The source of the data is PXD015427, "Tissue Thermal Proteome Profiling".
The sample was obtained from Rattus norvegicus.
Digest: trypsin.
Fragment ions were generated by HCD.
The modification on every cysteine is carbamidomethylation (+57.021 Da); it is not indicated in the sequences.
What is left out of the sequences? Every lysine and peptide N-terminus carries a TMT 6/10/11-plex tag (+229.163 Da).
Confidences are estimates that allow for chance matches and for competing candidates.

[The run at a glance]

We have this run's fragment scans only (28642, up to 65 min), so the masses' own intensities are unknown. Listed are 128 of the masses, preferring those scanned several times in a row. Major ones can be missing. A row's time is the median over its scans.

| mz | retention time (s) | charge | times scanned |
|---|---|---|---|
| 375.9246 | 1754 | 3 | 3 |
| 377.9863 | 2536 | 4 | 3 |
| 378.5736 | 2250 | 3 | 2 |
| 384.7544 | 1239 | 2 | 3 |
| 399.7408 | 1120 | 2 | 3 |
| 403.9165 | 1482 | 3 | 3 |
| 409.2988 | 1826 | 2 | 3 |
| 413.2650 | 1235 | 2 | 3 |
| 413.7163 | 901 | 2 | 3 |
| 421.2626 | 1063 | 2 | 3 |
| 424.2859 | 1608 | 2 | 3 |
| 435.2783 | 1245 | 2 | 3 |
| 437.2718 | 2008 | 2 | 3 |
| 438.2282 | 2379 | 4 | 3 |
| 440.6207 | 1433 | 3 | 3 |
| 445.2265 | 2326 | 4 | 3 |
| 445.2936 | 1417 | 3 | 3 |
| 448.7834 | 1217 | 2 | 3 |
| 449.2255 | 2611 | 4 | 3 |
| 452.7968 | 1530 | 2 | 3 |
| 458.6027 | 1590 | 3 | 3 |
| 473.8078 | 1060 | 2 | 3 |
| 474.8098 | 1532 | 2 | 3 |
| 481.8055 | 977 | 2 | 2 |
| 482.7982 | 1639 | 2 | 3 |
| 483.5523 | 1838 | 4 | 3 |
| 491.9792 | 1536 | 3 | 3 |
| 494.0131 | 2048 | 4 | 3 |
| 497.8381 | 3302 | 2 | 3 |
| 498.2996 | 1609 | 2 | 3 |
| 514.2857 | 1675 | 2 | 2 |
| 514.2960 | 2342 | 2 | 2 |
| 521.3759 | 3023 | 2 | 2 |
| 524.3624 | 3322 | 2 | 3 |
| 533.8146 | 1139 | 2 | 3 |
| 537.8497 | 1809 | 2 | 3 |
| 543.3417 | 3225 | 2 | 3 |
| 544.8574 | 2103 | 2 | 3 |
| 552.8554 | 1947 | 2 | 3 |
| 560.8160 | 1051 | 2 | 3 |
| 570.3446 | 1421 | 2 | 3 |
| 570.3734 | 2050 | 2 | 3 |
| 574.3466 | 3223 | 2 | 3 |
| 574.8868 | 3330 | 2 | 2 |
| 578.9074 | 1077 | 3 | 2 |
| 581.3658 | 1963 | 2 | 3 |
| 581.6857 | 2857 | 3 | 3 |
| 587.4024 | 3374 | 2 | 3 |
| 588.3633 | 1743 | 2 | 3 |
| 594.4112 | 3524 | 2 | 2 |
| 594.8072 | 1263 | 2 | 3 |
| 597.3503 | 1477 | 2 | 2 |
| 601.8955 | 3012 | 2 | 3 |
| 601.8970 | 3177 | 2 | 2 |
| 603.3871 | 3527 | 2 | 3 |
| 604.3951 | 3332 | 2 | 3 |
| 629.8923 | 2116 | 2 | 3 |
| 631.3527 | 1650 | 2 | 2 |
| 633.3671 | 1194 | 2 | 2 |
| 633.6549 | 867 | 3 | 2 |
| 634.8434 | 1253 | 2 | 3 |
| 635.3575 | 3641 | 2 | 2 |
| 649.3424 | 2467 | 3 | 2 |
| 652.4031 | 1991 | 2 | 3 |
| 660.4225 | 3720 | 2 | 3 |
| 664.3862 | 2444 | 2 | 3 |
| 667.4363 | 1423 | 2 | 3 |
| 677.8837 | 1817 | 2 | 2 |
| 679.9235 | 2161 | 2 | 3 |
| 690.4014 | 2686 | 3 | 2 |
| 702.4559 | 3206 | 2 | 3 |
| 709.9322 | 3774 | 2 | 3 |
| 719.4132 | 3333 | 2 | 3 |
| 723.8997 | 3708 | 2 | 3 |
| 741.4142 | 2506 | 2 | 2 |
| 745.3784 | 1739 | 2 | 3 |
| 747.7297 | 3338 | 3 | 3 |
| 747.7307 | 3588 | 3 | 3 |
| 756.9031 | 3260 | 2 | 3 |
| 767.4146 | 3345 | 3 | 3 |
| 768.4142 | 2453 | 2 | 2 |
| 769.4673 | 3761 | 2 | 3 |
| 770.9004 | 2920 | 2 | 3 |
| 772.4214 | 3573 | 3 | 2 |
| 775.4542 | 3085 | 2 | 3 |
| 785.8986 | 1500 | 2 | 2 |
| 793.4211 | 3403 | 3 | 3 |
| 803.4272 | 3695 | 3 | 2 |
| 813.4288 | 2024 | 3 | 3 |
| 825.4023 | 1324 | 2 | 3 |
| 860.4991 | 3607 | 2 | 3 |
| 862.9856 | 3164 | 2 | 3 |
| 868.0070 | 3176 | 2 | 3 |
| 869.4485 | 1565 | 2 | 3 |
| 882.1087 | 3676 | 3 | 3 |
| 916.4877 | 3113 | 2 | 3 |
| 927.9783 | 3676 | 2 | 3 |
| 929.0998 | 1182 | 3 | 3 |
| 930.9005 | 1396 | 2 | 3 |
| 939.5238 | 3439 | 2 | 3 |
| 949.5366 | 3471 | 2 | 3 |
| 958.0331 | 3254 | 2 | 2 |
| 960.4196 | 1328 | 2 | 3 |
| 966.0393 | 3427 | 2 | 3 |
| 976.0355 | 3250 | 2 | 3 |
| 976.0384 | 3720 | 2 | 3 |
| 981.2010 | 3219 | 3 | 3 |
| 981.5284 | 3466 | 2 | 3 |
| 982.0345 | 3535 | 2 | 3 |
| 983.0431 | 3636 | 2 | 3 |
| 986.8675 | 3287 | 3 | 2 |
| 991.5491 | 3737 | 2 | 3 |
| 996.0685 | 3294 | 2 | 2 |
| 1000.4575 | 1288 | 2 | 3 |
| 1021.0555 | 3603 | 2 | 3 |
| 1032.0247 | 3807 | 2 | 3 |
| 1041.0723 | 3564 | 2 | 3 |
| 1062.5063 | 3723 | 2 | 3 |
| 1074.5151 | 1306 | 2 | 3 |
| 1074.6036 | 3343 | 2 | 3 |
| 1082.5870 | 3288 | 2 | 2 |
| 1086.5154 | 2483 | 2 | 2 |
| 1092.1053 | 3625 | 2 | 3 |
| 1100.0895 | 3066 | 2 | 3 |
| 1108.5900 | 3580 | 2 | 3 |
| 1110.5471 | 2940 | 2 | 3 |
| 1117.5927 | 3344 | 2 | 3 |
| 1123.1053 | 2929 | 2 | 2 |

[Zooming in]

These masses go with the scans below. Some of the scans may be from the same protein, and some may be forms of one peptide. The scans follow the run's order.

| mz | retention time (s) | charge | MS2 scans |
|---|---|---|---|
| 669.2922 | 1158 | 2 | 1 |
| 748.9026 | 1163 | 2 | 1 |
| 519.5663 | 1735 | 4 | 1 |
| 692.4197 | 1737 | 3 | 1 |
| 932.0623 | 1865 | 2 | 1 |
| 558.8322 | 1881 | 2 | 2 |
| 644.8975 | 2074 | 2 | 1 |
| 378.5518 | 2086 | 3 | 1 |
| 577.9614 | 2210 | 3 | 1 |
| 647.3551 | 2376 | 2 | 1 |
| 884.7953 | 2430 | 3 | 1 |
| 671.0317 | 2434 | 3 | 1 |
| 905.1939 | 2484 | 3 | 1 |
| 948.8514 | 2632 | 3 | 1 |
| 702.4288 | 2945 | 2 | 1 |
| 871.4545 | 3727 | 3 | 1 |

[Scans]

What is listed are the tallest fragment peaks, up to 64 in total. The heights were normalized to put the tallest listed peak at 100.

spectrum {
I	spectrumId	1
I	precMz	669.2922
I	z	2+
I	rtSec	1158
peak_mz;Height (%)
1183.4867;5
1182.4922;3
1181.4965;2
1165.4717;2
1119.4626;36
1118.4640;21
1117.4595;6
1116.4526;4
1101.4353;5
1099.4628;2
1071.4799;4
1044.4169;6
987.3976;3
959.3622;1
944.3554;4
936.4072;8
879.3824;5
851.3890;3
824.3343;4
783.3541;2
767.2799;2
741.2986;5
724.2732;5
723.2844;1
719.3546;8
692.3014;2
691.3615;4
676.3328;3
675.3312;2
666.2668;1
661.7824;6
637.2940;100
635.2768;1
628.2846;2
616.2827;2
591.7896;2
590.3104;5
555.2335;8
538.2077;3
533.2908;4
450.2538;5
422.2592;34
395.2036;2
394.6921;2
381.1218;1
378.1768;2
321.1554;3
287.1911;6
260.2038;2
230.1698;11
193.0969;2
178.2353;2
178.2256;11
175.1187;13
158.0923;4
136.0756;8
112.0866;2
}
Sequences that fit:
- GYM[Oxidation]GECGYR, 99%
Source protein: alanine transaminase (Gpt2, Q7TP13)
Annotated peaks: imm(R-NH3) = 112.0866, imm(Y) = 136.0756, y(1)-NH3 = 158.0923, y(1) = 175.1187, whole tag = 230.1698, b(1) = 287.1911, y(2)-NH3 = 321.1554, y(3)-NH3 = 378.1768, int(CGY) = 381.1218, y(3) = 395.2036, a(2) = 422.2592, b(2) = 450.2538, b(3)-CH4SO = 533.2908, y(4)-NH3 = 538.2077, y(4) = 555.2335, b(4)-CH4SO = 590.3104, p-CH4SO(2+) = 637.2940, y(5)-H2O = 666.2668, b(5)-CH4SO = 719.3546, y(6)-H2O = 723.2844, y(6)-NH3 = 724.2732, y(6) = 741.2986, b(5) = 783.3541, y(7)-CH4SO = 824.3343, b(6)-CH4SO = 879.3824, b(7)-CH4SO = 936.4072, y(8)-CH4SO = 987.3976, b(8)-CH4SO = 1099.4628

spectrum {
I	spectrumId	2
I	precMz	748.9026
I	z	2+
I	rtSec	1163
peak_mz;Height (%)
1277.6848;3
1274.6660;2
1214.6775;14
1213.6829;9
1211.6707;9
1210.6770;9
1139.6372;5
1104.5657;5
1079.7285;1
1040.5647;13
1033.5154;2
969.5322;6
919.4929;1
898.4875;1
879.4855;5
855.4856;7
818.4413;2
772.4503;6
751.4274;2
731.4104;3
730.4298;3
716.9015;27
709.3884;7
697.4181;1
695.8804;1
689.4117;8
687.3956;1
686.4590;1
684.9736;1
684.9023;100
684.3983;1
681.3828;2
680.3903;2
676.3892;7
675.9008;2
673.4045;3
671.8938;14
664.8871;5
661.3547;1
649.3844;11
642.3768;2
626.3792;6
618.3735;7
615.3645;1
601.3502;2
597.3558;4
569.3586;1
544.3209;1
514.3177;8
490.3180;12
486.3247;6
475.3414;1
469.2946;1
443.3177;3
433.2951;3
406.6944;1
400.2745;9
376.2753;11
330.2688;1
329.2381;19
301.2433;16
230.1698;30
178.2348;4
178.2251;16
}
Sequences that fit:
- VANM[Oxidation]M[Oxidation]AQGGK, 99%
Source protein: Phospholipase B-like 1 (Plbd1, Q5U2V4)
Annotated peaks: whole tag = 230.1698, a(1) = 301.2433, b(1) = 329.2381, y(1) = 376.2753, b(2) = 400.2745, y(2) = 433.2951, a(3) = 486.3247, y(3) = 490.3180, b(3) = 514.3177, b(4)-CH4SO = 597.3558, y(4)-NH3 = 601.3502, y(4) = 618.3735, b(4) = 661.3547, y(5) = 689.4117, p-CH4SO(2+) = 716.9015, y(6)-CH4SO = 772.4503, y(9)-CH4SO = 1104.5657

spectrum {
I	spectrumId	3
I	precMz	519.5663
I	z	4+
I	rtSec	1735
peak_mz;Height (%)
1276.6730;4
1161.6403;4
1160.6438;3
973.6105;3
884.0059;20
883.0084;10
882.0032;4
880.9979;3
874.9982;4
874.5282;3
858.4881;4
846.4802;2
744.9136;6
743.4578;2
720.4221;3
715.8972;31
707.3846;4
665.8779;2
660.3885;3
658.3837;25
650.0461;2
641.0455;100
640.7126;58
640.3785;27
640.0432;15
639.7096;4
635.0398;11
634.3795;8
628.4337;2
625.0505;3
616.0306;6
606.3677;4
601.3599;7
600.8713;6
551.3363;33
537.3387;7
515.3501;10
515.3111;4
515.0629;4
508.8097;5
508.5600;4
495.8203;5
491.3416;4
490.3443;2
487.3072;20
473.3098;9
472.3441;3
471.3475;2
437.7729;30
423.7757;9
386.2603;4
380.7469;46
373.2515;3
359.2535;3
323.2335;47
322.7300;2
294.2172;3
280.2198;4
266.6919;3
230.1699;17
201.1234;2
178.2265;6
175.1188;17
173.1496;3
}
Sequences that fit:
- KGTEVQVDDIKR, 99%
Source protein: RuvB-like helicase (Ruvbl2, A0A8I6AAZ0)
Annotated peaks: y(1) = 175.1188, whole tag = 230.1699, y(2)(2+) = 266.6919, b(1)(2+) = 294.2172, b(2)(2+) = 322.7300, y(3)(2+) = 323.2335, b(3)(2+) = 373.2515, y(4)(2+) = 380.7469, b(4)(2+) = 437.7729, int(IK) = 471.3475, b(5)(2+) = 487.3072, p-H2O(4+) = 515.0629, p-NH3(4+) = 515.3111, y(2)-NH3 = 515.3501, b(6)(2+) = 551.3363, b(7)(2+) = 600.8713, y(8)(2+) = 601.3599, y(3)-NH3 = 628.4337, b(11)(3+) = 634.3795, b(8)(2+) = 658.3837, y(9)(2+) = 665.8779, b(9)-NH3(2+) = 707.3846, b(9)(2+) = 715.8972, y(4)-NH3 = 743.4578, y(11)(2+) = 744.9136, y(5)-NH3 = 858.4881, b(5) = 973.6105

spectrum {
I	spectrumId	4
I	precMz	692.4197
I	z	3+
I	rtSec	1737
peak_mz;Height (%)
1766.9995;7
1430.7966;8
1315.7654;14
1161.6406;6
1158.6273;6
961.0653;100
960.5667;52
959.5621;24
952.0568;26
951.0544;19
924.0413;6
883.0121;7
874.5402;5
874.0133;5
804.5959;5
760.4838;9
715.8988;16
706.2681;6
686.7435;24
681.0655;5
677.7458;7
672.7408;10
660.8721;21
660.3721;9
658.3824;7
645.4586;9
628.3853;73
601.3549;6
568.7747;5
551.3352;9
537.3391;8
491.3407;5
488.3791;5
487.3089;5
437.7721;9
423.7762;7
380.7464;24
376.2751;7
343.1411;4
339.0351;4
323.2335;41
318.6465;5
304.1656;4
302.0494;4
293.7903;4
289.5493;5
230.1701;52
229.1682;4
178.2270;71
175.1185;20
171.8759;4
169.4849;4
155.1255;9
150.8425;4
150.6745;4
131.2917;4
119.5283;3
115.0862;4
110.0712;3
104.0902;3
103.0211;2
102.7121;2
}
Same neutral mass as scan 3, at another charge and at about the same time. Shared peaks include that scan's b(5)(2+), b(6)(2+), b(8)(2+), b(9)(2+), y(1), y(3)(2+), y(4)(2+) and y(8)(2+).
Sequences that fit:
- KGTEVQVDDIKR, 99%
Source protein: RuvB-like helicase (Ruvbl2, A0A8I6AAZ0)
Annotated peaks: y(1) = 175.1185, whole tag = 230.1701, y(3)(2+) = 323.2335, y(4)(2+) = 380.7464, b(4)(2+) = 437.7721, b(5)(2+) = 487.3089, b(6)(2+) = 551.3352, y(8)(2+) = 601.3549, y(3) = 645.4586, b(8)(2+) = 658.3824, p-NH3(3+) = 686.7435, b(9)(2+) = 715.8988, y(4) = 760.4838, b(4) = 874.5402, b(11)(2+) = 951.0544, b(8) = 1315.7654, b(9) = 1430.7966

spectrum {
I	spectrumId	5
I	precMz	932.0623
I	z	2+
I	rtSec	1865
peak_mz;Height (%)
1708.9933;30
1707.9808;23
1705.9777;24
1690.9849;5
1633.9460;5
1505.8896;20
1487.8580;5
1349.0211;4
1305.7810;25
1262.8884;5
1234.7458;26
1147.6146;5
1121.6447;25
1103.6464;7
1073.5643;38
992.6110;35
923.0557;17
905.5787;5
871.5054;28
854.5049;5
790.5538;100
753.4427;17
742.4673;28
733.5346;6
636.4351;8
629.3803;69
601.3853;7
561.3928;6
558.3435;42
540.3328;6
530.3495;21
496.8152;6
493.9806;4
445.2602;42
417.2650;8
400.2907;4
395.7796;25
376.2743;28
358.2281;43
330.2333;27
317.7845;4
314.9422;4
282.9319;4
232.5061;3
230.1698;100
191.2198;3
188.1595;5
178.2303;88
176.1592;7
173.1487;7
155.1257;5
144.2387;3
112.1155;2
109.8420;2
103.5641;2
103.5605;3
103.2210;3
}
Sequences that fit:
- QSLAIESDGKK, 99%
Source protein: Phosphatidylcholine transfer protein (Pctp, P53809)
Annotated peaks: whole tag = 230.1698, a(1) = 330.2333, b(1) = 358.2281, y(1) = 376.2743, a(2) = 417.2650, b(2) = 445.2602, a(3) = 530.3495, b(3)-H2O = 540.3328, b(3) = 558.3435, a(4) = 601.3853, b(4) = 629.3803, y(2) = 733.5346, b(5) = 742.4673, y(10)(2+) = 753.4427, y(3) = 790.5538, b(6) = 871.5054, y(4) = 905.5787, p-H2O(2+) = 923.0557, y(5) = 992.6110, b(8) = 1073.5643, y(6)-H2O = 1103.6464, y(6) = 1121.6447, y(7) = 1234.7458, y(8) = 1305.7810, y(10) = 1505.8896

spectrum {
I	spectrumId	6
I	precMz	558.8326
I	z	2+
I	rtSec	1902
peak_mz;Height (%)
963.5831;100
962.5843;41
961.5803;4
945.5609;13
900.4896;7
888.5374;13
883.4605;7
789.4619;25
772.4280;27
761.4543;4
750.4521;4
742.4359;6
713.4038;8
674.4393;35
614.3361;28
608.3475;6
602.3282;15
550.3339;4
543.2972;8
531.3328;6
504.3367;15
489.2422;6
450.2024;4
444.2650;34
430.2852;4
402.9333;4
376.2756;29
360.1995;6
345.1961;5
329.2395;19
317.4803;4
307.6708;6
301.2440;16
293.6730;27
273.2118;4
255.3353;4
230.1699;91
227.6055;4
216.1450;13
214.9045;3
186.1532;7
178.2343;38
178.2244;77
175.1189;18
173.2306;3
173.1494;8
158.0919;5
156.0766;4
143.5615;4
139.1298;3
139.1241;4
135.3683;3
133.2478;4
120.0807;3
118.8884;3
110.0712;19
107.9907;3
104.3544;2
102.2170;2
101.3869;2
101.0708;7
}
Sequences that fit: unknown

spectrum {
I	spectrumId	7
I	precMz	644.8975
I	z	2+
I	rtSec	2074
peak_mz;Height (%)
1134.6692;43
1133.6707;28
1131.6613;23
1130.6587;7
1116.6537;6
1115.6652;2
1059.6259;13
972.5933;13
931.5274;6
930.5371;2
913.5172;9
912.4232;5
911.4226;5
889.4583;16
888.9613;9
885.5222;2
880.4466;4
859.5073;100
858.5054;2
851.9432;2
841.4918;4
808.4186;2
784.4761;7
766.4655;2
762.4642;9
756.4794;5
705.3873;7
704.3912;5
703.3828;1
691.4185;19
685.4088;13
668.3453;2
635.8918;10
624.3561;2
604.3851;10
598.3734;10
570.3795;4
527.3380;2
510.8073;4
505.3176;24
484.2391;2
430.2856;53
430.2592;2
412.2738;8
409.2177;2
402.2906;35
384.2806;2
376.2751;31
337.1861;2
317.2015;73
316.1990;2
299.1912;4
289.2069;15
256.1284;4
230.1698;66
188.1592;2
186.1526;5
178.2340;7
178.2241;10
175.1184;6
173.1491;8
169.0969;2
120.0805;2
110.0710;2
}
Sequences that fit:
- SLPASVEK, 99%
Source protein: Palmitoyltransferase (Zdhhc19, Q2TGJ0)
Annotated peaks: int(PA) = 169.0969, whole tag = 230.1698, int(PAS) = 256.1284, a(1) = 289.2069, b(1) = 317.2015, y(1) = 376.2751, a(2) = 402.2906, b(2)-H2O = 412.2738, y(6)(2+) = 430.2592, b(2) = 430.2856, int(PASVE) = 484.2391, y(2) = 505.3176, b(3) = 527.3380, a(4) = 570.3795, b(4) = 598.3734, y(3) = 604.3851, p-H2O(2+) = 635.8918, b(5) = 685.4088, y(4) = 691.4185, a(6) = 756.4794, b(6)-H2O = 766.4655, b(6) = 784.4761, y(6)-H2O = 841.4918, y(6) = 859.5073, a(7) = 885.5222, b(7) = 913.5172, y(7) = 972.5933

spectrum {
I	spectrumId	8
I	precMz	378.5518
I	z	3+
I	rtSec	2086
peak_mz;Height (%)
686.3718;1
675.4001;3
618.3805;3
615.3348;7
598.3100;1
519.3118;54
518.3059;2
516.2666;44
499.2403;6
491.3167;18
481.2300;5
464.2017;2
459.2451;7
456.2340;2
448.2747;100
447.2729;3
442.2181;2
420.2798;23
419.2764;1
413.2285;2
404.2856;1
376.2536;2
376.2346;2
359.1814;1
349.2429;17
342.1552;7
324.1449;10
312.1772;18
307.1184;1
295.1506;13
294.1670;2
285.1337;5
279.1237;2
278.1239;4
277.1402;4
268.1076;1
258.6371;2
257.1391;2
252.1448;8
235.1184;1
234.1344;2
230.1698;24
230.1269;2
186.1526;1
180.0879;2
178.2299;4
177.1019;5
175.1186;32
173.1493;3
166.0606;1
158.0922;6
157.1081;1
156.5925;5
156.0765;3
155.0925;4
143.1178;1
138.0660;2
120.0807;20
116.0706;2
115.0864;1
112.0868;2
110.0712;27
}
Sequences that fit:
- FAAVGFHR, 99%
Source protein: Estradiol 17-beta-dehydrogenase 11 (Hsd17b11, Q6AYS8) (or a close relative)
Annotated peaks: imm(H) = 110.0712, imm(R-NH3) = 112.0868, imm(F) = 120.0807, y(2)(2+) = 156.5925, y(1)-H2O = 157.1081, y(1)-NH3 = 158.0922, y(1) = 175.1186, y(3)(2+) = 230.1269, whole tag = 230.1698, int(FH-CO) = 257.1391, y(4)(2+) = 258.6371, int(FH) = 285.1337, y(2)-H2O = 294.1670, y(2)-NH3 = 295.1506, y(2) = 312.1772, int(GFH) = 342.1552, a(1) = 349.2429, a(2) = 420.2798, y(3)-NH3 = 442.2181, b(2) = 448.2747, y(3) = 459.2451, a(3) = 491.3167, y(4)-NH3 = 499.2403, y(4) = 516.2666, b(3) = 519.3118, y(5)-NH3 = 598.3100, y(5) = 615.3348, b(4) = 618.3805, b(5) = 675.4001, y(6) = 686.3718

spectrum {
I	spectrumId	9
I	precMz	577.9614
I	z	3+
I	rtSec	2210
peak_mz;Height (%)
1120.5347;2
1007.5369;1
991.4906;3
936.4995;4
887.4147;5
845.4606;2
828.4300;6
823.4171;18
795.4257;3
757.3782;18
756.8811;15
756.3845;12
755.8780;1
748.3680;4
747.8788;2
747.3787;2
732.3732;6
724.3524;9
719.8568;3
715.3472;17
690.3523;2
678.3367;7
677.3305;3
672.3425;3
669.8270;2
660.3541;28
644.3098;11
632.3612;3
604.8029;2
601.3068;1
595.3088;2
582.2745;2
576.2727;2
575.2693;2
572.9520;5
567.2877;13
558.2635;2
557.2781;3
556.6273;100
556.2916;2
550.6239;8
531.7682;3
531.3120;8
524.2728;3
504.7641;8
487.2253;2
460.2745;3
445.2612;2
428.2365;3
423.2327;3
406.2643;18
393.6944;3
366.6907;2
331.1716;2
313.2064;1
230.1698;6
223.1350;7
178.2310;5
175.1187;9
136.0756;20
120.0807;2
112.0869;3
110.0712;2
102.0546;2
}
Sequences that fit:
- M[Oxidation]FAEYLASENRR, 99%
Source protein: Coatomer subunit epsilon (Cope, A6KA59)
Annotated peaks: imm(E) = 102.0546, imm(R-NH3) = 112.0869, imm(F) = 120.0807, imm(Y) = 136.0756, y(1) = 175.1187, y(3)(2+) = 223.1350, whole tag = 230.1698, y(2)-H2O = 313.2064, y(5)(2+) = 331.1716, y(6)(2+) = 366.6907, y(7)(2+) = 423.2327, y(3)-NH3 = 428.2365, y(3) = 445.2612, b(2)-CH4SO = 460.2745, int(SENR) = 487.2253, y(8)(2+) = 504.7641, b(2) = 524.2728, b(3)-CH4SO = 531.3120, y(4)-H2O = 556.2916, p-CH4SO(3+) = 556.6273, y(4)-NH3 = 557.2781, b(3) = 595.3088, y(10)(2+) = 604.8029, y(5)-NH3 = 644.3098, b(4)-CH4SO = 660.3541, y(11)-NH3(2+) = 669.8270, y(11)(2+) = 678.3367, y(6)-NH3 = 715.3472, b(4) = 724.3524, y(6) = 732.3732, b(5)-CH4SO = 823.4171, y(7)-NH3 = 828.4300, y(7) = 845.4606, b(5) = 887.4147, b(6)-CH4SO = 936.4995, y(8)-NH3 = 991.4906, b(7)-CH4SO = 1007.5369, y(9)-NH3 = 1120.5347

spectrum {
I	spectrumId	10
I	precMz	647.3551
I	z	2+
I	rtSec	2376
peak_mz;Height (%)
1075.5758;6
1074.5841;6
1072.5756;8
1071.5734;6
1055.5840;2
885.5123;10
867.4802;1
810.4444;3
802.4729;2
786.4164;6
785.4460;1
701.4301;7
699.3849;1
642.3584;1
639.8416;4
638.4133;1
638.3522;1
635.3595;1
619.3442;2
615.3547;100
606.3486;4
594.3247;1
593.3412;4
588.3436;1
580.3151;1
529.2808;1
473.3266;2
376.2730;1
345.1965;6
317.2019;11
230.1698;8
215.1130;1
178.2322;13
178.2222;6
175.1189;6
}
Sequences that fit:
- DM[Oxidation]TLGSVLGR, 99%
Source protein: Peroxisomal acyl-coenzyme A oxidase 1 (Acox1, P07872)
Annotated peaks: y(1) = 175.1189, y(2)-NH3 = 215.1130, whole tag = 230.1698, a(1) = 317.2019, b(1) = 345.1965, b(3)-CH4SO = 529.2808, y(6) = 588.3436, p-CH4SO(2+) = 615.3547, p-H2O(2+) = 638.3522, b(5)-CH4SO = 699.3849, y(7) = 701.4301, y(8)-NH3 = 785.4460, b(6)-CH4SO = 786.4164, y(8) = 802.4729, y(9)-CH4SO = 885.5123

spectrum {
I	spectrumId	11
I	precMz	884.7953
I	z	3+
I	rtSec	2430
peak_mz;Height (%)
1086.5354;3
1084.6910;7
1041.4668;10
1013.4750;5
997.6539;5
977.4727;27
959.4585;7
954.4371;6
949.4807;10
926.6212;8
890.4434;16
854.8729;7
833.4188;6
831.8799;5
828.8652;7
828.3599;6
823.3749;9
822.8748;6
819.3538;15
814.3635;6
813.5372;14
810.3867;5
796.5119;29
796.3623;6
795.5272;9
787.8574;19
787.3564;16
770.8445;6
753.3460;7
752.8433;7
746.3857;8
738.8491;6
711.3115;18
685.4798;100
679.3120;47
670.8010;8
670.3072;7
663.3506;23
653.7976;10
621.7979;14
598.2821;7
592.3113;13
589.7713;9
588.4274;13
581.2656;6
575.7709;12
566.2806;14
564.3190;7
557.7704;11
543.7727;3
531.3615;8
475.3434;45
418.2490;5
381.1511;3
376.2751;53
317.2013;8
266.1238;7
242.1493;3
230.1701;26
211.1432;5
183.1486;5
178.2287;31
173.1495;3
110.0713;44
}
Sequences that fit:
- STSSAM[Oxidation]SGSHQDFSAIQPIVK, 99%
Source protein: Rab-3A-interacting protein (Rab3ip, Q62739)
Annotated peaks: imm(H) = 110.0713, int(PI-CO) = 183.1486, int(PI) = 211.1432, whole tag = 230.1701, int(IQ) = 242.1493, int(HQ) = 266.1238, b(1) = 317.2013, y(1) = 376.2751, int(HQD) = 381.1511, b(2) = 418.2490, y(2) = 475.3434, a(4) = 564.3190, y(3) = 588.4274, b(10)(2+) = 589.7713, b(4) = 592.3113, b(11)(2+) = 653.7976, b(5) = 663.3506, y(4) = 685.4798, b(12)(2+) = 711.3115, b(6)-CH4SO = 746.3857, y(5)-NH3 = 796.5119, b(6) = 810.3867, y(5) = 813.5372, b(14)-H2O(2+) = 819.3538, b(14)(2+) = 828.3599, b(14)(2+) M+1 = 828.8652, b(7)-CH4SO = 833.4188, b(15)-H2O(2+) = 854.8729, b(8)-CH4SO = 890.4434, y(6) = 926.6212, b(8) = 954.4371, b(9)-CH4SO = 977.4727, y(7) = 997.6539, a(9) = 1013.4750, b(9) = 1041.4668, y(8) = 1084.6910

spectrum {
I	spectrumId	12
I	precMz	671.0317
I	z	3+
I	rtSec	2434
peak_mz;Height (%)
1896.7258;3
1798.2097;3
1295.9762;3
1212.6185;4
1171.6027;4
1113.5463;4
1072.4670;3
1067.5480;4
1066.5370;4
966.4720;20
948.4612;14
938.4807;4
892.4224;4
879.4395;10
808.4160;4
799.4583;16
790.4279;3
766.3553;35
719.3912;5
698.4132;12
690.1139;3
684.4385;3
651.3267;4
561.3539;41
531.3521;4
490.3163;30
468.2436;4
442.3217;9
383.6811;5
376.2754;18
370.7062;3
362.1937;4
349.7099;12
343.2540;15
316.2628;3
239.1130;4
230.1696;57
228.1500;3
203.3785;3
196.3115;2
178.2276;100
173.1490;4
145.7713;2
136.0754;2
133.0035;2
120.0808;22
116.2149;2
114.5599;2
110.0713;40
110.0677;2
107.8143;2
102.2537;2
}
Sequences that fit:
- GSYNDLSFVTHANK, 90%
Source protein: Phosphatidylserine decarboxylase proenzyme, mitochondrial (Pisd, D3ZAW2)
Annotated peaks: imm(H) = 110.0713, imm(F) = 120.0808, imm(Y) = 136.0754, whole tag = 230.1696, int(TH) = 239.1130, y(4)(2+) = 349.7099, y(1) = 376.2754, y(2) = 490.3163, y(3) = 561.3539, b(4) = 651.3267, y(4) = 698.4132, b(5) = 766.3553, y(5) = 799.4583, b(6) = 879.4395, a(7) = 938.4807, b(7)-H2O = 948.4612, b(7) = 966.4720, b(8) = 1113.5463

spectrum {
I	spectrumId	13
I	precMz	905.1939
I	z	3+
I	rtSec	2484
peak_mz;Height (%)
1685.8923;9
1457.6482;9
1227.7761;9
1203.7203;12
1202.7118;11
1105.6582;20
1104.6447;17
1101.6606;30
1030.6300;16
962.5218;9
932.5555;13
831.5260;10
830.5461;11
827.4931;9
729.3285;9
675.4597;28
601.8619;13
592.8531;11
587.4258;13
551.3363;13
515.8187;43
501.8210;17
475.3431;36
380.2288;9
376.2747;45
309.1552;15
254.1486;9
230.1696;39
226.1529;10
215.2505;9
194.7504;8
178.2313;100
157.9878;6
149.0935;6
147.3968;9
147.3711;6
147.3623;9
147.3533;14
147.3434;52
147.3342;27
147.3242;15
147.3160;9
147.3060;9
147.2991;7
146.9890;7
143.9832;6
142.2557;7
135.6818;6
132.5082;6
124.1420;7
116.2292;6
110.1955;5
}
Sequences that fit:
- KATAAEATPGPGVTADAASIVK, 99%
Source protein: H/ACA ribonucleoprotein complex subunit DKC1 (Dkc1, P40615)
Annotated peaks: whole tag = 230.1696, int(PGV) = 254.1486, int(PGPG) = 309.1552, y(1) = 376.2747, y(2) = 475.3431, b(6)(2+) = 515.8187, b(7)(2+) = 551.3363, b(1) = 587.4258, b(8)-H2O(2+) = 592.8531, b(8)(2+) = 601.8619, y(4) = 675.4597, b(4) = 830.5461, y(7) = 932.5555, b(6) = 1030.6300, b(7) = 1101.6606, y(9) = 1104.6447, b(8) = 1202.7118, y(10) = 1203.7203

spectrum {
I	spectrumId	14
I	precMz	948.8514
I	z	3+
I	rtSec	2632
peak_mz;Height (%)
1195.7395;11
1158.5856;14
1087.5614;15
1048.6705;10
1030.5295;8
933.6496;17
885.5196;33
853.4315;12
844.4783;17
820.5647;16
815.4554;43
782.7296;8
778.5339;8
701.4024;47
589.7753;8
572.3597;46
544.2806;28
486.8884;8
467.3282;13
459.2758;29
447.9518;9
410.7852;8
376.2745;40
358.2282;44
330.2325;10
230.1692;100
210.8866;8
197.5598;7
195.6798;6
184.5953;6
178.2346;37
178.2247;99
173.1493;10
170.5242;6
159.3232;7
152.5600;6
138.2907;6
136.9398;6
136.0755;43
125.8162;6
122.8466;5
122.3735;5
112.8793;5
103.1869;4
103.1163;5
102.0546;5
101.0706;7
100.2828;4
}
Sequences that fit:
- QTIENSQGAYQEAFDISKK, 99%
Source protein: 14-3-3 protein theta (Ywhaq, P68255)
Annotated peaks: imm(Q) = 101.0706, imm(E) = 102.0546, imm(Y) = 136.0755, whole tag = 230.1692, a(1) = 330.2325, b(1) = 358.2282, y(1) = 376.2745, y(3)(2+) = 410.7852, b(2) = 459.2758, y(4)(2+) = 467.3282, b(3) = 572.3597, b(4) = 701.4024, y(3) = 820.5647, y(4) = 933.6496, b(7) = 1030.5295, y(5) = 1048.6705, b(8) = 1087.5614, b(9) = 1158.5856, y(6) = 1195.7395

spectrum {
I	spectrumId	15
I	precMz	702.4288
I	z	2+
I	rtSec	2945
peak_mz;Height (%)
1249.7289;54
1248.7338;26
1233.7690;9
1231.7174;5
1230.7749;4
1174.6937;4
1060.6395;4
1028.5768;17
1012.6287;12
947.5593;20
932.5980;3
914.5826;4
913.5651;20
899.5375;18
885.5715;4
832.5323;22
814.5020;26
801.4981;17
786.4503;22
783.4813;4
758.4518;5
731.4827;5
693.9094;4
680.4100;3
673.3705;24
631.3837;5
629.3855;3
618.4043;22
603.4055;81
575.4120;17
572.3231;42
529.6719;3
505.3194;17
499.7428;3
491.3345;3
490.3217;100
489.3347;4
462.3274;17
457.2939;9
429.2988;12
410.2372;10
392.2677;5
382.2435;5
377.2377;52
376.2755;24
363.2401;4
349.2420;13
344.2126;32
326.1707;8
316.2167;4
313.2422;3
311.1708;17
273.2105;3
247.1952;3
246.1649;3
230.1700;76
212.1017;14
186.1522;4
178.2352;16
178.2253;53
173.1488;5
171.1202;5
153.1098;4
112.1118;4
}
Sequences that fit:
- NIDTILEK, 99%
Source protein: Vesicle-associated membrane protein 7 (Vamp9, A0A8I6G453)
Annotated peaks: whole tag = 230.1700, a(1) = 316.2167, b(1) = 344.2126, y(1) = 376.2755, a(2) = 429.2988, b(2) = 457.2939, y(2) = 505.3194, b(3) = 572.3231, y(3) = 618.4043, b(4) = 673.3705, p-NH3(2+) = 693.9094, y(4) = 731.4827, b(5) = 786.4503, y(5) = 832.5323, b(6) = 899.5375, y(6) = 947.5593, b(7) = 1028.5768, y(7) = 1060.6395

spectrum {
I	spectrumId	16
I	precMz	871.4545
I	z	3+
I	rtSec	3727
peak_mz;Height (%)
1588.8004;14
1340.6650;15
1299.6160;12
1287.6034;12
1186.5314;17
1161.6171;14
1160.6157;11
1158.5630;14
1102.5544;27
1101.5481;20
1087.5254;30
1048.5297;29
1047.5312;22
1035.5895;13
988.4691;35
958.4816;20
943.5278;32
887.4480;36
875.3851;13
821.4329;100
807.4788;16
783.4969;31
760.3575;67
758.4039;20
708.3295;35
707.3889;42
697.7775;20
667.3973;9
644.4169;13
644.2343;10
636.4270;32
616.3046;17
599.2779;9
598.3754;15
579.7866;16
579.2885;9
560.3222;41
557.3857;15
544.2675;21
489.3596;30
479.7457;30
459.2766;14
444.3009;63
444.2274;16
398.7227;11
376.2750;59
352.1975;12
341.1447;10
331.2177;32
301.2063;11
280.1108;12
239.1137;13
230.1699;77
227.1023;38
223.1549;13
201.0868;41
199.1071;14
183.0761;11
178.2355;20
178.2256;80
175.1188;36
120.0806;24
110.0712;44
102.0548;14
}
Sequences that fit:
- ASATFNPELITHILDGSPENTR, 99%
Source protein: Peroxisomal acyl-coenzyme A oxidase 1 (Acox1, P07872)
Annotated peaks: imm(E) = 102.0548, imm(H) = 110.0712, imm(F) = 120.0806, y(1) = 175.1188, whole tag = 230.1699, b(1) = 301.2063, int(NPE) = 341.1447, int(ITH) = 352.1975, b(3) = 459.2766, b(4) = 560.3222, y(5)-NH3 = 599.2779, y(5) = 616.3046, b(5) = 707.3889, y(7) = 760.3575, b(6) = 821.4329, y(8) = 875.3851, y(9) = 988.4691, b(8) = 1047.5312, b(8) M+1 = 1048.5297, y(10) = 1101.5481, y(10) M+1 = 1102.5544, b(9) = 1160.6157, b(9) M+1 = 1161.6171
Looks chimeric with: LTPGCEAEAEAEAICFFIK (3+), giving y(1) = 376.2750, b(2) = 444.3009, y(2) = 489.3596, b(4) = 598.3754, y(3) = 636.4270, b(5) = 758.4039, y(4) = 783.4969, b(6) = 887.4480, y(5) = 943.5278, b(7) = 958.4816, b(8) = 1087.5254, b(9) = 1158.5630, b(10) = 1287.6034

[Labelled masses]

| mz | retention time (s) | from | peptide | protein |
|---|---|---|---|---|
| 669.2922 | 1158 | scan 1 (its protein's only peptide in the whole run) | GYM[Oxidation]GECGYR | Gpt2 (rests on one peptide) |
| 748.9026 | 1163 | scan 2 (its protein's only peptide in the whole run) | VANM[Oxidation]M[Oxidation]AQGGK | Plbd1 (rests on one peptide) |
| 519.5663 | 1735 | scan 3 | KGTEVQVDDIKR | Ruvbl2 |
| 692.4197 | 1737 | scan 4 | KGTEVQVDDIKR | Ruvbl2 |
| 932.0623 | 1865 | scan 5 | QSLAIESDGKK | Pctp |
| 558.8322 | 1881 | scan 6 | no label | - |
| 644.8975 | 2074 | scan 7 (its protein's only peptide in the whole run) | SLPASVEK | Zdhhc19 (rests on one peptide) |
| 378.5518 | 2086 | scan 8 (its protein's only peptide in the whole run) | FAAVGFHR | Hsd17b11 (or a close relative) (rests on one peptide) |
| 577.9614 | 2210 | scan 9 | M[Oxidation]FAEYLASENRR | Cope |
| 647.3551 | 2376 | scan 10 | DM[Oxidation]TLGSVLGR | Acox1 |
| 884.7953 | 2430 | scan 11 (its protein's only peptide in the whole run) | STSSAM[Oxidation]SGSHQDFSAIQPIVK | Rab3ip (rests on one peptide) |
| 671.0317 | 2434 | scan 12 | GSYNDLSFVTHANK | Pisd |
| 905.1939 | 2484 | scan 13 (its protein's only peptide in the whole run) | KATAAEATPGPGVTADAASIVK | Dkc1 (rests on one peptide) |
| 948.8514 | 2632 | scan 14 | QTIENSQGAYQEAFDISKK | Ywhaq |
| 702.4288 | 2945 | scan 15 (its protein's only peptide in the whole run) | NIDTILEK | Vamp9 (rests on one peptide) |
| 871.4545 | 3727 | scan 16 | ASATFNPELITHILDGSPENTR | Acox1 |

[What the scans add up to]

- Scans 10 and 16: 2 peptides of Peroxisomal acyl-coenzyme A oxidase 1 (Acox1, P07872). These scans cover residues 10-31 and 614-623 of its 661 residues.